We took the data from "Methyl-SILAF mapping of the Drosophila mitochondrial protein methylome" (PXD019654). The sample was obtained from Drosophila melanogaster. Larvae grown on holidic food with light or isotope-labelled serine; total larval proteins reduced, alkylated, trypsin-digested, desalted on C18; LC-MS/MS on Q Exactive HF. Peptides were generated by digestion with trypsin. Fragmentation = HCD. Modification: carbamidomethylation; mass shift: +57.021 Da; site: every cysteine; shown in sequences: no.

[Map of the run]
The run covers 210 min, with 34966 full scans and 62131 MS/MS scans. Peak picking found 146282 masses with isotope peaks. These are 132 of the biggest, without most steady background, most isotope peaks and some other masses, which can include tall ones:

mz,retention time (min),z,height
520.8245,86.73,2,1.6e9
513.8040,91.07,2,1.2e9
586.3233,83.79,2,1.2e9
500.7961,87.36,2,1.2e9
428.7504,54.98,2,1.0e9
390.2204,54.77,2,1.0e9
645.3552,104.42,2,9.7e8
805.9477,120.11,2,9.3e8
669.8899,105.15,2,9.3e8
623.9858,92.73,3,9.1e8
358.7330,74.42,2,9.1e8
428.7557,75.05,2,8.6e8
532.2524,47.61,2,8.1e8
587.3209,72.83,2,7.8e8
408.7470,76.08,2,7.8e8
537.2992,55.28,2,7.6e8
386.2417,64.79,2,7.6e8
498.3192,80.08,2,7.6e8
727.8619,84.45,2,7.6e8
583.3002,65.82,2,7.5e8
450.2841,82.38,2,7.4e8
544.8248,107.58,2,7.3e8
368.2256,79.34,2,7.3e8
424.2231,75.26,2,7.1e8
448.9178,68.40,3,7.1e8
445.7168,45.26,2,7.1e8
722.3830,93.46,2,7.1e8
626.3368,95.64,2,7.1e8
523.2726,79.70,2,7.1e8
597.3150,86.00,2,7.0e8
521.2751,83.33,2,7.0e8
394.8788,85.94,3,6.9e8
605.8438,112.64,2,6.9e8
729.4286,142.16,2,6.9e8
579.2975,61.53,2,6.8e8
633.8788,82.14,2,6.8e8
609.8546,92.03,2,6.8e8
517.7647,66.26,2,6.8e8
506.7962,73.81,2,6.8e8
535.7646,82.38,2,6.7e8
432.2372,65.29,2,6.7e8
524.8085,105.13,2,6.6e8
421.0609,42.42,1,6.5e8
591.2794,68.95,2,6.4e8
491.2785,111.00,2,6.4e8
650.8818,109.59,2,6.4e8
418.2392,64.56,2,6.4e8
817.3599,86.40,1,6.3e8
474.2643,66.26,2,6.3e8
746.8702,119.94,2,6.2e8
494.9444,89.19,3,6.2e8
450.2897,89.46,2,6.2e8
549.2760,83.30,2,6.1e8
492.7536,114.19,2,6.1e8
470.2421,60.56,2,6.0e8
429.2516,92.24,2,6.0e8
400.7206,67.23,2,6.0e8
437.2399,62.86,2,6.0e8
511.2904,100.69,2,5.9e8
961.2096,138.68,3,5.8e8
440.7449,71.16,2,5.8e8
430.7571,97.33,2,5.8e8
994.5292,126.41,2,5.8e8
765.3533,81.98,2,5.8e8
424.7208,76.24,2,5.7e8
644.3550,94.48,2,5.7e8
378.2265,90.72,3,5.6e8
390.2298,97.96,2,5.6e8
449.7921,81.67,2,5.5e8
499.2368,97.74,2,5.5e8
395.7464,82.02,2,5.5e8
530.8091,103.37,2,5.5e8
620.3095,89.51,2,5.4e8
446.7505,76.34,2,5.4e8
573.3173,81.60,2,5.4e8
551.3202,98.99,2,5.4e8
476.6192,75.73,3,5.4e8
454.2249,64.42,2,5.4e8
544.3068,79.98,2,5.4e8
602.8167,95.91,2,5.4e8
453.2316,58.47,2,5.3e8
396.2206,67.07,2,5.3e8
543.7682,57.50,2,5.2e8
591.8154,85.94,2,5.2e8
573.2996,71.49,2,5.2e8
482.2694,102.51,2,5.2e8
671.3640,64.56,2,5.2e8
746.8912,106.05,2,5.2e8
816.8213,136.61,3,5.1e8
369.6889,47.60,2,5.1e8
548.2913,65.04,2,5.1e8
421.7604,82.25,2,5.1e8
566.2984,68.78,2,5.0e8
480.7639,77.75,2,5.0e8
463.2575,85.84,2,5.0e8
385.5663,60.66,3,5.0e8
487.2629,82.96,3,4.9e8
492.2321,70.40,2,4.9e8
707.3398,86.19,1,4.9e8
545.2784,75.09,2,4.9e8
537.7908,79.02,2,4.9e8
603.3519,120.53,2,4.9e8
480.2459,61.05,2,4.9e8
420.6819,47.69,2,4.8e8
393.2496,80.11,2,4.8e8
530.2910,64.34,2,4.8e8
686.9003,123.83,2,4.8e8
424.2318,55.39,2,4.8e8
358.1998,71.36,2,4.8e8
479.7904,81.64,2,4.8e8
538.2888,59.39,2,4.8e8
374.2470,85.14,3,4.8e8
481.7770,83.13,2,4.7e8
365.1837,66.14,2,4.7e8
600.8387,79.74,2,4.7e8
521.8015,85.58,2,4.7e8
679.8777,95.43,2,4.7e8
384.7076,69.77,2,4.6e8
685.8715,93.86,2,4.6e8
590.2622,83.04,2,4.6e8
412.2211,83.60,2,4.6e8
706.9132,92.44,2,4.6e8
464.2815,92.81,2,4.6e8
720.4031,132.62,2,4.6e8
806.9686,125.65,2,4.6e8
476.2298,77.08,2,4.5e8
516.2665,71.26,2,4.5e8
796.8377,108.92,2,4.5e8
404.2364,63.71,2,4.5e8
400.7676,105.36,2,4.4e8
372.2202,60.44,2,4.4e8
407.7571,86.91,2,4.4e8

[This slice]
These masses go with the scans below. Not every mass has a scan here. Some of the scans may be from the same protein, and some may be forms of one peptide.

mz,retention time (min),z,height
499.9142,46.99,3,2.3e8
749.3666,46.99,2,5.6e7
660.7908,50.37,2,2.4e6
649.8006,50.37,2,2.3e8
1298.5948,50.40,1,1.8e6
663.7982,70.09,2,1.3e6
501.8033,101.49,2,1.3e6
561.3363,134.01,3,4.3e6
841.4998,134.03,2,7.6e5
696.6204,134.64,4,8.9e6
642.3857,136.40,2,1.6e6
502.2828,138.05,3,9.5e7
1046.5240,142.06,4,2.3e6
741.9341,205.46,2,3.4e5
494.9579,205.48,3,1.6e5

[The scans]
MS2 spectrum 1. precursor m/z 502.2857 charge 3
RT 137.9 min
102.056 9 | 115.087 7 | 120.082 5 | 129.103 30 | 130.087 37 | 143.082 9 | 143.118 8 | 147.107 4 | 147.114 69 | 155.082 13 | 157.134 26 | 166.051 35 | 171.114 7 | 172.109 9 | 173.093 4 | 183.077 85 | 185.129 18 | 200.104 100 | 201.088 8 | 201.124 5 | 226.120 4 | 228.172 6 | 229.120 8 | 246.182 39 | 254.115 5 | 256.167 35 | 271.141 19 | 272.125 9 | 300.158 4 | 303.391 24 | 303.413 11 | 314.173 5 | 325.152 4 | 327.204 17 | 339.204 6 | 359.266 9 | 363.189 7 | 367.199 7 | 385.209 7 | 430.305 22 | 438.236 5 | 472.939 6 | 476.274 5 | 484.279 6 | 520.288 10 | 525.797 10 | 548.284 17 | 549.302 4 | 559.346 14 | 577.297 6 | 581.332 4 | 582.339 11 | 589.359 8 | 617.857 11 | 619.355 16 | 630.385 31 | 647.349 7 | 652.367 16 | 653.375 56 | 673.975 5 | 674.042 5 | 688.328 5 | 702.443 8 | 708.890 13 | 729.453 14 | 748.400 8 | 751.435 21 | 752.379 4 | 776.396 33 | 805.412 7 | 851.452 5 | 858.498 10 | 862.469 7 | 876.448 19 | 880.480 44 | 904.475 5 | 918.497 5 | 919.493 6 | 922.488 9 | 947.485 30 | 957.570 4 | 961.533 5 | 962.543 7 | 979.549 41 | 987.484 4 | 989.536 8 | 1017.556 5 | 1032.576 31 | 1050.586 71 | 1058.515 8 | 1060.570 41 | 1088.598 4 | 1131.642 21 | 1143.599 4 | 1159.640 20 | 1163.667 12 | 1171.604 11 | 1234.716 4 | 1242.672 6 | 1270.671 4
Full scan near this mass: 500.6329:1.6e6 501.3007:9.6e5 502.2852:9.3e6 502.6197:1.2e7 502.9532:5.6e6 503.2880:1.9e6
Peak annotations: -
Potential peptides: unassigned

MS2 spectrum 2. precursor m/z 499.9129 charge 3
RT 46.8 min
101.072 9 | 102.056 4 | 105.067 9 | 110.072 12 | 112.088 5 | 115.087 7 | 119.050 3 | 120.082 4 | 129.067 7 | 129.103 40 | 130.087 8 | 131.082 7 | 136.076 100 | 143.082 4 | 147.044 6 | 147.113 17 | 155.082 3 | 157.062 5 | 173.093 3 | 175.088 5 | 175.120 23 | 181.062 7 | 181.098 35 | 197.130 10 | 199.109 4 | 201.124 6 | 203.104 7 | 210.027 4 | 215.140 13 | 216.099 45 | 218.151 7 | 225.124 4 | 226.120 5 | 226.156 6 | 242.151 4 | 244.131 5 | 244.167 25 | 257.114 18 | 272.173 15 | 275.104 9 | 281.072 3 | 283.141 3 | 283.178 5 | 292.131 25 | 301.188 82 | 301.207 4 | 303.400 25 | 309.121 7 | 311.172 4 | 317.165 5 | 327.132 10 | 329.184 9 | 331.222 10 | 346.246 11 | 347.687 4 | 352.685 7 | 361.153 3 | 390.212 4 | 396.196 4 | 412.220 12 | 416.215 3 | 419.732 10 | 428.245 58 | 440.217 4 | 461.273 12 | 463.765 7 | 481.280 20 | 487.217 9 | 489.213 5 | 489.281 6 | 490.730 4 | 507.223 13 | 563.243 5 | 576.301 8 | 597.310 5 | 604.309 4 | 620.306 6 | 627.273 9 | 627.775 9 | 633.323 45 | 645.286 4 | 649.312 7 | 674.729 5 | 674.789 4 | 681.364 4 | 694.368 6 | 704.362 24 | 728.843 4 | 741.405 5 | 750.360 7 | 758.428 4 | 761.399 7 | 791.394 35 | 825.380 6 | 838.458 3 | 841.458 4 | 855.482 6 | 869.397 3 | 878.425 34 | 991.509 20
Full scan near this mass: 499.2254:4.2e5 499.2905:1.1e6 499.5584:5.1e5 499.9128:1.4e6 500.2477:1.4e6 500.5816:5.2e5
Peak annotations:
y(1): 147.113
y(2): 218.151
y(3): 346.246
y(4): 461.273
y(5): 576.301
y(6): 633.323
y(6)^2+: 317.165
y(7): 704.362
y(7)^2+: 352.685
y(8): 791.394
y(8)^2+: 396.196
y(9): 878.425
y(10): 991.509
b(2): 292.131
b(4): 507.223
b(5): 620.306
y(1)-18: 129.103
y(1)-17: 130.087
y(2)-17: 201.124
b(2)-17: 275.104
b(3)-18: 361.153
b(4)-18: 489.213
internal-SAG: 216.099
internal-SQL-18: 311.172
internal-SQL: 329.184
internal-SQLS: 416.215
imm. Q: 101.072
imm. Y: 136.076
Potential peptides:
  YQSQLSSAGDDKAK | almost certain

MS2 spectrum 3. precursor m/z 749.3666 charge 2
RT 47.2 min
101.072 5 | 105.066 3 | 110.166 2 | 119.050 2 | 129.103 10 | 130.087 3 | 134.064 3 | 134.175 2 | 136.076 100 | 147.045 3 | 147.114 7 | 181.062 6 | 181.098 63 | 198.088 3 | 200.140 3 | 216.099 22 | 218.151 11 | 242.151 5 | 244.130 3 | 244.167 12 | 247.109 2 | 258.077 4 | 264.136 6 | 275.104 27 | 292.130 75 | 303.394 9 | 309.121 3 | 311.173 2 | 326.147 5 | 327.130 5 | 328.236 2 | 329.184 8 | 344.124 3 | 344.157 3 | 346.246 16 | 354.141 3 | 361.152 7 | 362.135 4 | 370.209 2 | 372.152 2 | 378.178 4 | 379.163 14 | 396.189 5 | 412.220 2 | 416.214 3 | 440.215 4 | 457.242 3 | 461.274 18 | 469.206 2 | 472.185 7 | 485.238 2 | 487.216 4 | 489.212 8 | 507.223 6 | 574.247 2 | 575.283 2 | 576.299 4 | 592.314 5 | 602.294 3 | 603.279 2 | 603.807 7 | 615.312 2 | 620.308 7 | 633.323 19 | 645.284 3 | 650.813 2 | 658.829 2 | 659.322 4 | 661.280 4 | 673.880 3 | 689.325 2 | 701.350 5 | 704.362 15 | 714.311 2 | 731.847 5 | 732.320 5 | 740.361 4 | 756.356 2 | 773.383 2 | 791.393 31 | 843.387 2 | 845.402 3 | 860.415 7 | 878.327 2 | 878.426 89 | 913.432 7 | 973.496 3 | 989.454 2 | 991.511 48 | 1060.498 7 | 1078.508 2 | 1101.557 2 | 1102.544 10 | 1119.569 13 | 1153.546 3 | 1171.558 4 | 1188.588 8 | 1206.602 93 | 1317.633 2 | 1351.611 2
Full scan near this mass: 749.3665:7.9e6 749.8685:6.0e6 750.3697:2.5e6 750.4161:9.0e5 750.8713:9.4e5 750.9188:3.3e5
The same neutral mass as scan 2, at another charge and at about the same time. Shared peaks include that scan's y(3), y(4), y(5), y(6), y(7), y(8), y(9) and y(10).
Peak annotations:
y(1): 147.114
y(2): 218.151
y(3): 346.246
y(4): 461.274
y(5): 576.299
y(6): 633.323
y(7): 704.362
y(8): 791.393
y(9): 878.426
y(10): 991.511
y(11): 1119.569
y(12): 1206.602
y(12)^2+: 603.807
b(2): 292.130
b(3): 379.163
b(4): 507.223
b(5): 620.308
b(13): 1351.611
y(1)-18: 129.103
y(1)-17: 130.087
y(2)-18: 200.140
y(3)-18: 328.236
y(6)-18: 615.312
y(8)-18: 773.383
y(9)-18: 860.415
y(10)-18: 973.496
y(11)-18: 1101.557
y(11)-17: 1102.544
y(12)-18: 1188.588
y(13)-17: 1317.633
y(13)-18^2+: 658.829
y(13)-17^2+: 659.322
b(2)-17: 275.104
b(3)-18: 361.152
b(3)-17: 362.135
b(4)-18: 489.212
b(5)-18: 602.294
b(5)-17: 603.279
b(6)-18: 689.325
a(2): 264.136
a(5): 592.314
p-18^2+: 740.361
internal-QS-18: 198.088
internal-QS: 216.099
internal-QL: 242.151
internal-DK: 244.130
internal-SQL-18: 311.173
internal-QSQ-18: 326.147
internal-SQL: 329.184
internal-QSQ: 344.157
internal-SQLS: 416.214
internal-QSQL: 457.242
imm. Q: 101.072
imm. Y: 136.076
Potential peptides:
  YQSQLSSAGDDKAK | almost certain

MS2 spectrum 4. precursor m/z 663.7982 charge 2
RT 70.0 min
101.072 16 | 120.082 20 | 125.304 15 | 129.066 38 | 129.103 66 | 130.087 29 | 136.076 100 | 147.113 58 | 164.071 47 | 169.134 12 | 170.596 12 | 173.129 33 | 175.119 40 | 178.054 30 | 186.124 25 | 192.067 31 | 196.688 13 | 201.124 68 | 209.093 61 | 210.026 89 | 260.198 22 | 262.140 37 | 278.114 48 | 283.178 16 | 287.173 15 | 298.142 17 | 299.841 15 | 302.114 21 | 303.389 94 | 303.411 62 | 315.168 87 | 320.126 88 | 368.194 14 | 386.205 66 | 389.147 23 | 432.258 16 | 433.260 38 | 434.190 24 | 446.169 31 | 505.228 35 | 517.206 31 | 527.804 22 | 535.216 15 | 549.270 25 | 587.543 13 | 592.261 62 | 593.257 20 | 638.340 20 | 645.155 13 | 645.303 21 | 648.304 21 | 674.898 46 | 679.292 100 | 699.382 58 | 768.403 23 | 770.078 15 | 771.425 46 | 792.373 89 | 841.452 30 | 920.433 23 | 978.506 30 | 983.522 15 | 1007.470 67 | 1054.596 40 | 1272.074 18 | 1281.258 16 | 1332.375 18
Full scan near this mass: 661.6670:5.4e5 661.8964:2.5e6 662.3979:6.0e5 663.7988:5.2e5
Peak annotations:
y(1): 147.113
y(2): 262.140
y(4): 434.190
y(5): 505.228
y(6): 592.261
y(7): 679.292
y(8): 792.373
y(9): 920.433
y(10): 1007.470
b(1): 192.067
b(2): 320.126
b(4): 535.216
b(5): 648.304
y(1)-18: 129.103
y(1)-17: 130.087
b(2)-18: 302.114
b(3)-18: 389.147
b(4)-18: 517.206
a(1): 164.071
imm. Q: 101.072
imm. Y: 136.076
Potential peptides:
  (+27.99)-YQSQLSSAGDDK | highly likely

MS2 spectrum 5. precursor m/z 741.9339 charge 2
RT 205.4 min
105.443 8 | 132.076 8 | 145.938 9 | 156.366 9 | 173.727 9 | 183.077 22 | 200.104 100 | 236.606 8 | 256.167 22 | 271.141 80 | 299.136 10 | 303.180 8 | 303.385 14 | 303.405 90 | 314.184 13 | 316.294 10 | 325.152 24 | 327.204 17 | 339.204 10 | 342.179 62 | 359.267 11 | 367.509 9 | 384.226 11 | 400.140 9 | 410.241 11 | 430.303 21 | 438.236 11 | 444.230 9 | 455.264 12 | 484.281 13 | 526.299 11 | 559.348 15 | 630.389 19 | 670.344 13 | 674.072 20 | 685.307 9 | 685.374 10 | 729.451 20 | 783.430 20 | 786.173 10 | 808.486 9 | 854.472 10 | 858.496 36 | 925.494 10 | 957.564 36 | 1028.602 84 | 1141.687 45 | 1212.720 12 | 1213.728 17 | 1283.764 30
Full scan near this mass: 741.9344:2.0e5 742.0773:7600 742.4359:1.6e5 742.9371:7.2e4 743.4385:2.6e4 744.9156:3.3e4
Peak annotations:
y(3): 359.267
y(4): 430.303
y(5): 559.348
y(6): 630.389
y(7): 729.451
y(8): 858.496
y(9): 957.564
y(10): 1028.602
y(11): 1141.687
y(12): 1212.720
y(13): 1283.764
b(2): 200.104
b(3): 271.141
b(4): 342.179
b(5): 455.264
b(6): 526.299
b(2)-17: 183.077
b(4)-17: 325.152
b(5)-17: 438.236
a(4): 314.184
internal-AAI: 256.167
internal-AAIA: 327.204
internal-QAAI: 384.226
y(12) M+1: 1213.728
Potential peptides:
  AQAAIAVEVAEALVK | almost certain

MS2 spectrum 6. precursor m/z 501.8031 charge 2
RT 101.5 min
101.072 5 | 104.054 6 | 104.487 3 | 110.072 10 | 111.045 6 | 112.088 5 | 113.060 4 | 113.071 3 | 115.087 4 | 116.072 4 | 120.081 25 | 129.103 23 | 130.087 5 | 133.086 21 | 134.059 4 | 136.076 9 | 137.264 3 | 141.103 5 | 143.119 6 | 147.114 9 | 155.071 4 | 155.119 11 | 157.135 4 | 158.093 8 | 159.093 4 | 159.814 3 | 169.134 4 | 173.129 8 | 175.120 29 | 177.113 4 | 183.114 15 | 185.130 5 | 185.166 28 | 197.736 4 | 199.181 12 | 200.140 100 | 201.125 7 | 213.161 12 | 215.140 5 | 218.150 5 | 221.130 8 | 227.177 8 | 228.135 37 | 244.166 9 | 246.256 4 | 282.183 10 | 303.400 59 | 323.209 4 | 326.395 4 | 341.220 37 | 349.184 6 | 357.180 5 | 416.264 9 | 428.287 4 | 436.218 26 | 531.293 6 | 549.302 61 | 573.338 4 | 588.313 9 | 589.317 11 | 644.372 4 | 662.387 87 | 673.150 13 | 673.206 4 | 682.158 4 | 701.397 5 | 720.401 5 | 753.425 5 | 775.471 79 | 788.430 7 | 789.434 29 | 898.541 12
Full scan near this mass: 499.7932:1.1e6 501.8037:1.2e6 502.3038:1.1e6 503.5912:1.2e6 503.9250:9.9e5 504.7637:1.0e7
Peak annotations:
y(1): 175.120
y(3): 349.184
y(4): 436.218
y(5): 549.302
y(6): 662.387
y(7): 775.471
b(2): 228.135
b(3): 341.220
y(1)-17: 158.093
y(5)-18: 531.293
y(6)-18: 644.372
b(3)-18: 323.209
a(2): 200.140
internal-LS-28: 173.129
internal-LS-18: 183.114
internal-LL-28: 199.181
internal-LS: 201.125
internal-LL: 227.177
imm. R-17: 112.088
Potential peptides:
  NLLLLSSSR | almost certain

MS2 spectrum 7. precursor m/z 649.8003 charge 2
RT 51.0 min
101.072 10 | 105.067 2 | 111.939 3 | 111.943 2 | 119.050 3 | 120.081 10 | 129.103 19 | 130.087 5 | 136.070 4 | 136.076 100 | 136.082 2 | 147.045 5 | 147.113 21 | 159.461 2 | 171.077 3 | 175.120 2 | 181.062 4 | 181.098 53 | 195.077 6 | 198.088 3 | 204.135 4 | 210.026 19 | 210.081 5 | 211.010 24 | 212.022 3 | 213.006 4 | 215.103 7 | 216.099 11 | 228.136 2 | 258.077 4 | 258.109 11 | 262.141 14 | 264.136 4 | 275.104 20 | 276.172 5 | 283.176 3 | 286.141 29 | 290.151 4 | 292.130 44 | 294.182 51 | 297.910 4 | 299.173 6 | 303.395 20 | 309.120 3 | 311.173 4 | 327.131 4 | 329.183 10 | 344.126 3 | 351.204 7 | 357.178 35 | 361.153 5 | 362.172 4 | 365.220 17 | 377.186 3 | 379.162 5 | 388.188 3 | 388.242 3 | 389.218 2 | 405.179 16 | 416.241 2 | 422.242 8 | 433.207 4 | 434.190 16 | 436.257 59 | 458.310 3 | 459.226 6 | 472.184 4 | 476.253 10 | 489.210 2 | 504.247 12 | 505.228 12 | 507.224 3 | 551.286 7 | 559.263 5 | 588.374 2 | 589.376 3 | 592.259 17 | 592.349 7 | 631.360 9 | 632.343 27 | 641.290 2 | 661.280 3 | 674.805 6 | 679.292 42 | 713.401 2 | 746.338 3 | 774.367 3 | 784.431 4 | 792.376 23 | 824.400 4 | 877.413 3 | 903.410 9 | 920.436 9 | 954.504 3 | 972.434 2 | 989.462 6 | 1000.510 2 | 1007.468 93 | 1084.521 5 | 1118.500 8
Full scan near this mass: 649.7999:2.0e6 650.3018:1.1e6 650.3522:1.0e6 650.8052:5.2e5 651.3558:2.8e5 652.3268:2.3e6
Compared with scan 4, this peptide measures about 28.00 Da lighter. The peaks in common include scan 4's y(2), y(4), y(5), y(6), y(7), y(8), y(9) and y(10). Shifted by that mass: that scan's b(2) to 292.130, b(4) to 507.224.
Peak annotations:
y(1): 147.113
y(2): 262.141
y(4): 434.190
y(5): 505.228
y(6): 592.259
y(7): 679.292
y(8): 792.376
y(9): 920.436
y(10): 1007.468
b(2): 292.130
b(3): 379.162
b(4): 507.224
y(1)-18: 129.103
y(1)-17: 130.087
y(7)-18: 661.280
y(8)-18: 774.367
y(9)-17: 903.410
y(10)-18: 989.462
y(11)-17: 1118.500
y(11)-18^2+: 559.263
b(2)-17: 275.104
b(3)-18: 361.153
b(4)-18: 489.210
a(2): 264.136
p-17^2+: 641.290
internal-QS-18: 198.088
internal-QS: 216.099
internal-SQL-18: 311.173
internal-SQL: 329.183
imm. Q: 101.072
imm. Y: 136.076
Potential peptides:
  YQSQLSSAGDDK | almost certain

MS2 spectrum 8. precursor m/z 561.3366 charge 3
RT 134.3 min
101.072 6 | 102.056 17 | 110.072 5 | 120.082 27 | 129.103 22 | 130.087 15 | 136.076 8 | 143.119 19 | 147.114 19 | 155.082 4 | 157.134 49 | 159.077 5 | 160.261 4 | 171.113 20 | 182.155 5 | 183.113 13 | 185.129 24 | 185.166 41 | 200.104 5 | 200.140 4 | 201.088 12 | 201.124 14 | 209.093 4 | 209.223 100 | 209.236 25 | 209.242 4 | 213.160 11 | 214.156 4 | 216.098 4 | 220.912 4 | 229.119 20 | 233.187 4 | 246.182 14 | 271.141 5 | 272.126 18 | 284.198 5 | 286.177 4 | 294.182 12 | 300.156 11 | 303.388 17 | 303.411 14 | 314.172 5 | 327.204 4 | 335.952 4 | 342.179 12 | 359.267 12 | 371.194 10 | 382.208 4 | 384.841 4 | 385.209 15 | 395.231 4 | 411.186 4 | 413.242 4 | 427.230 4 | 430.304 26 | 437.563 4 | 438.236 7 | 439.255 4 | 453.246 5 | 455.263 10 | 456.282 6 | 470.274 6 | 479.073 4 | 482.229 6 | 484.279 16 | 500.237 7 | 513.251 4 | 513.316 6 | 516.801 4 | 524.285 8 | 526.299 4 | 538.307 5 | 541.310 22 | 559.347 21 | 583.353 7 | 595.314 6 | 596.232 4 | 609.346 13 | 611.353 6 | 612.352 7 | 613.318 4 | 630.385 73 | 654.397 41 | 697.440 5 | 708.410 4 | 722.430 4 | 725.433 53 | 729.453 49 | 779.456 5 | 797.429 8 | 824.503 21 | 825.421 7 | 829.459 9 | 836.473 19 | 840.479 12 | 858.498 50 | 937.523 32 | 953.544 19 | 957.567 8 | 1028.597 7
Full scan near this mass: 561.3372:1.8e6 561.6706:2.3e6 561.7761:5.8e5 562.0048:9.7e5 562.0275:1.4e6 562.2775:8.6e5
Relative to scan 5, the neutral mass is about 199.13 Da heavier. Shared peaks include scan 5's y(3), y(4), y(5), y(6), y(7), y(8), y(9) and y(10). Shifted by that mass: that scan's b(3) to 470.274 (b(5) here), b(4) to 541.310 (b(6) here), b(5) to 654.397 (b(7) here), b(6) to 725.433 (b(8) here).
Peak annotations:
y(1): 147.114
y(2): 246.182
y(3): 359.267
y(4): 430.304
y(5): 559.347
y(6): 630.385
y(7): 729.453
y(8): 858.498
y(9): 957.567
y(10): 1028.597
b(2): 200.140
b(5): 470.274
b(6): 541.310
b(7): 654.397
b(8): 725.433
b(9): 824.503
b(10): 953.544
y(1)-18: 129.103
y(1)-17: 130.087
y(8)-18: 840.479
b(2)-17: 183.113
b(4)-17: 382.208
b(5)-17: 453.246
b(6)-17: 524.285
b(8)-17: 708.410
a(6): 513.316
a(8): 697.440
internal-AQA: 271.141
internal-AEA: 272.126
internal-IAV: 284.198
internal-AVE: 300.156
internal-EAL: 314.172
internal-AAIA: 327.204
internal-AQAA: 342.179
internal-VAEA: 371.194
internal-AEAL: 385.209
internal-IAVE: 413.242
imm. Q: 101.072
imm. E: 102.056
Potential peptides:
  AKAQAAIAVEVAEALVK | almost certain

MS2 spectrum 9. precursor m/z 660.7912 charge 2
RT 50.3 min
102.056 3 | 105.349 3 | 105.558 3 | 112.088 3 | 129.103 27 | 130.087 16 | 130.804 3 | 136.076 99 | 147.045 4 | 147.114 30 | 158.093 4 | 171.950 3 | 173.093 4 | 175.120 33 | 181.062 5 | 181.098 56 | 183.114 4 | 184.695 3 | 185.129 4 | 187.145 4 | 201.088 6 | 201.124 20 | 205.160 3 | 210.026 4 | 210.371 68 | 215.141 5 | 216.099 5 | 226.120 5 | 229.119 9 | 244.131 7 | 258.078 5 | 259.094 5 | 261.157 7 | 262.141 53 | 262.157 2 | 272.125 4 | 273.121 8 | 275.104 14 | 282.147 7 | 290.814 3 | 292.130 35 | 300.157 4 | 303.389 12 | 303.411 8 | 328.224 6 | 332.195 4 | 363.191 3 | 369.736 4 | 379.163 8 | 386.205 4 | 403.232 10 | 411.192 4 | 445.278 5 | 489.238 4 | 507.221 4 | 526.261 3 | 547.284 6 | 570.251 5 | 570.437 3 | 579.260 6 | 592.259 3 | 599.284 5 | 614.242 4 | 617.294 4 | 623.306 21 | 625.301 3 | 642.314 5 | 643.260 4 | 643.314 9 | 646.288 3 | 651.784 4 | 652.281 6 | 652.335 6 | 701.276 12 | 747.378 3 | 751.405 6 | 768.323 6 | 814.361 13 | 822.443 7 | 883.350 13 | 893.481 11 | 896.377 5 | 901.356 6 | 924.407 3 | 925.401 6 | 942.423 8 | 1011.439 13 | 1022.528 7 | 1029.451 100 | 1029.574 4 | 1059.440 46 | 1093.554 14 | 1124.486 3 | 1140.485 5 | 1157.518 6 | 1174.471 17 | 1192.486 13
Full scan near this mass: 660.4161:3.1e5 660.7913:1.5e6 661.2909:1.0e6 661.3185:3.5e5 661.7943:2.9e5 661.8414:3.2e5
Against scan 7, this peptide measures about 21.98 Da heavier. Recurring here: scan 7's b(2), b(3), b(4), y(1) and y(2). Moved by the same mass: that scan's y(6) to 614.242, y(7) to 701.276, y(8) to 814.361, y(9) to 942.423, y(10) to 1029.451.
Peak annotations:
y(1): 147.114
y(2): 262.141
y(6): 614.242
y(7): 701.276
y(8): 814.361
y(9): 942.423
y(10): 1029.451
y(11): 1157.518
y(11)^2+: 579.260
b(2): 292.130
b(3): 379.163
b(4): 507.221
b(10): 1059.440
b(11): 1174.471
y(1)-18: 129.103
y(1)-17: 130.087
y(2)-18: 244.131
y(9)-18: 924.407
y(10)-18: 1011.439
y(11)-17: 1140.485
y(11)-18^2+: 570.251
b(2)-17: 275.104
p-18^2+: 651.784
p-17^2+: 652.281
internal-LS-18: 183.114
internal-LS: 201.124
internal-QS: 216.099
imm. Y: 136.076
Potential peptides:
  YQSQLSSAGDDK, carrying a sodium ion in place of a proton (+21.982 Da) at an undetermined site | highly likely

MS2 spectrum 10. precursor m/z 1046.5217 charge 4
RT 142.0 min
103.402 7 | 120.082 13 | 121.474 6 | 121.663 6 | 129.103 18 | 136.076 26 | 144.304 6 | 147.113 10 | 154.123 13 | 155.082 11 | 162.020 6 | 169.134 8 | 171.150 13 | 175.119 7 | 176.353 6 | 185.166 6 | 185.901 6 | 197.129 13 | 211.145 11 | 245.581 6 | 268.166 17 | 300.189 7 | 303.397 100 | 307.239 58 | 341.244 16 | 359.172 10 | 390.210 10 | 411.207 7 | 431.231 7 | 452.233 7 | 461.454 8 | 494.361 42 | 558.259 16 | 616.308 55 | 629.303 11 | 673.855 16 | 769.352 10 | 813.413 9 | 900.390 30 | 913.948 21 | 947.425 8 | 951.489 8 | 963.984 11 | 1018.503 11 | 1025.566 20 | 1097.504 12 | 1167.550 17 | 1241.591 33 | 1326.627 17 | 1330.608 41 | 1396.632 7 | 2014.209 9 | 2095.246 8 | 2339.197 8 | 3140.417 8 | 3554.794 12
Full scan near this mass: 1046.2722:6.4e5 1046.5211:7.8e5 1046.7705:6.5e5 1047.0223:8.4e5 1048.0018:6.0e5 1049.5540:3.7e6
Peak annotations:
y(1): 175.119
y(4): 390.210
y(6): 616.308
y(11): 1241.591
y(16)^2+: 913.948
b(7): 769.352
b(8): 900.390
b(11): 1167.550
b(12): 1330.608
internal-PVA: 268.166
internal-PFN: 359.172
internal-PVAY: 431.231
internal-PPSFE: 558.259
imm. F: 120.082
imm. Y: 136.076
Potential peptides:
  SIHTTNDMPVAYPPSFEALALVPFNINPHYLDPEAGSR selected as M+2 | about even

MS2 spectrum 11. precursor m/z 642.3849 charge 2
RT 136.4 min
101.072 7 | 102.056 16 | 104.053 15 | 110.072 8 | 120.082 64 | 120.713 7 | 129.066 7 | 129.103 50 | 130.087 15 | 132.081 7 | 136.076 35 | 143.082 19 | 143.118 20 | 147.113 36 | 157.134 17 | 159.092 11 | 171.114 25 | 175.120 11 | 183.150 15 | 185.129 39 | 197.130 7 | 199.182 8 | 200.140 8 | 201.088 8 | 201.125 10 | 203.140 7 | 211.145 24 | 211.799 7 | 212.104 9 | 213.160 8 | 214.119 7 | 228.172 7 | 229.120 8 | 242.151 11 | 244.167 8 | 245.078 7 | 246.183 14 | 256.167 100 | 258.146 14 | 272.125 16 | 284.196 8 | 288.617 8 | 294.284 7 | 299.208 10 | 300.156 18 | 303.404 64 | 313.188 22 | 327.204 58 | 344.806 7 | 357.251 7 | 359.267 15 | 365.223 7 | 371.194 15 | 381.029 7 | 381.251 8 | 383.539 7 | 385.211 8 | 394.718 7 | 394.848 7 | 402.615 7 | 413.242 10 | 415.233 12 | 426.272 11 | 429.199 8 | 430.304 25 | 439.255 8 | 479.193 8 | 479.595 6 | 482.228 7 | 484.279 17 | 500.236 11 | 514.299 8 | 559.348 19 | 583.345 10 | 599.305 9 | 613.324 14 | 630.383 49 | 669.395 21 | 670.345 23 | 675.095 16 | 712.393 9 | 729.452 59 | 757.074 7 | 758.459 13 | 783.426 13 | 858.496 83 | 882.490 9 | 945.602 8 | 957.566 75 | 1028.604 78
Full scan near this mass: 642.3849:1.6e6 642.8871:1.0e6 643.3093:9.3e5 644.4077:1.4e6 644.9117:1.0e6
Compared with scan 5, this peptide measures about 199.10 Da lighter. Shared peaks include that scan's y(3), y(4), y(5), y(6), y(7), y(8), y(9) and y(10). Moved by the same mass: that scan's b(4) to 143.082 (b(2) here), b(5) to 256.167 (b(3) here), b(6) to 327.204 (b(4) here).
Peak annotations:
y(1): 147.113
y(2): 246.183
y(3): 359.267
y(4): 430.304
y(5): 559.348
y(6): 630.383
y(7): 729.452
y(8): 858.496
y(9): 957.566
y(10): 1028.604
b(2): 143.082
b(3): 256.167
b(4): 327.204
b(5): 426.272
y(1)-18: 129.103
y(1)-17: 130.087
a(3): 228.172
a(4): 299.208
internal-AV-28: 143.118
internal-AI-28: 157.134
internal-AV: 171.114
internal-AI: 185.129
internal-AE: 201.088
internal-VE-28: 201.125
internal-LV: 213.160
internal-VE: 229.120
internal-AEA: 272.125
internal-IAV: 284.196
internal-AVE: 300.156
internal-VAEA: 371.194
internal-AEAL: 385.211
internal-IAVE: 413.242
internal-EVAE: 429.199
imm. E: 102.056
Potential peptides:
  AAIAVEVAEALVK | almost certain

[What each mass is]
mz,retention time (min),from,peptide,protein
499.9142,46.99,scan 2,YQSQLSSAGDDKAK,ATPsyndelta
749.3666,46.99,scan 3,YQSQLSSAGDDKAK,ATPsyndelta
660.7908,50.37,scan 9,"YQSQLSSAGDDK, carrying a sodium ion in place of a proton (+21.982 Da) at an undetermined site",ATPsyndelta
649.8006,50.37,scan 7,YQSQLSSAGDDK,ATPsyndelta
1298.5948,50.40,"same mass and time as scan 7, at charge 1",YQSQLSSAGDDK,ATPsyndelta
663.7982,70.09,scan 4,(+27.99)-YQSQLSSAGDDK,ATPsyndelta
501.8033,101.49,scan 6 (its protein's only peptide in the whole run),NLLLLSSSR,CG2200 (rests on one peptide)
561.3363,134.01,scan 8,AKAQAAIAVEVAEALVK,ATPsyndelta
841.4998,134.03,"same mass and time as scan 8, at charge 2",AKAQAAIAVEVAEALVK,ATPsyndelta
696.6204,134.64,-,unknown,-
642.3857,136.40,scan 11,AAIAVEVAEALVK,ATPsyndelta
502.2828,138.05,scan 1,unknown,-
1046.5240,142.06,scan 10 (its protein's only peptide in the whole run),SIHTTNDMPVAYPPSFEALALVPFNINPHYLDPEAGSR selected as M+2 (uncertain),"CG2200, if the peptide is right (rests on one peptide)"
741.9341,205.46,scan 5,AQAAIAVEVAEALVK,ATPsyndelta
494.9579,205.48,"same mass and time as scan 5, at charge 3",AQAAIAVEVAEALVK,ATPsyndelta

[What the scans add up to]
- Scans 2, 3, 4, 5, 7, 8, 9 and 11: 5 peptides of ATP synthase F(1) complex subunit delta, mitochondrial (ATPsyndelta, Q9W2X6). These scans cover residues 126-154 of its 157 residues.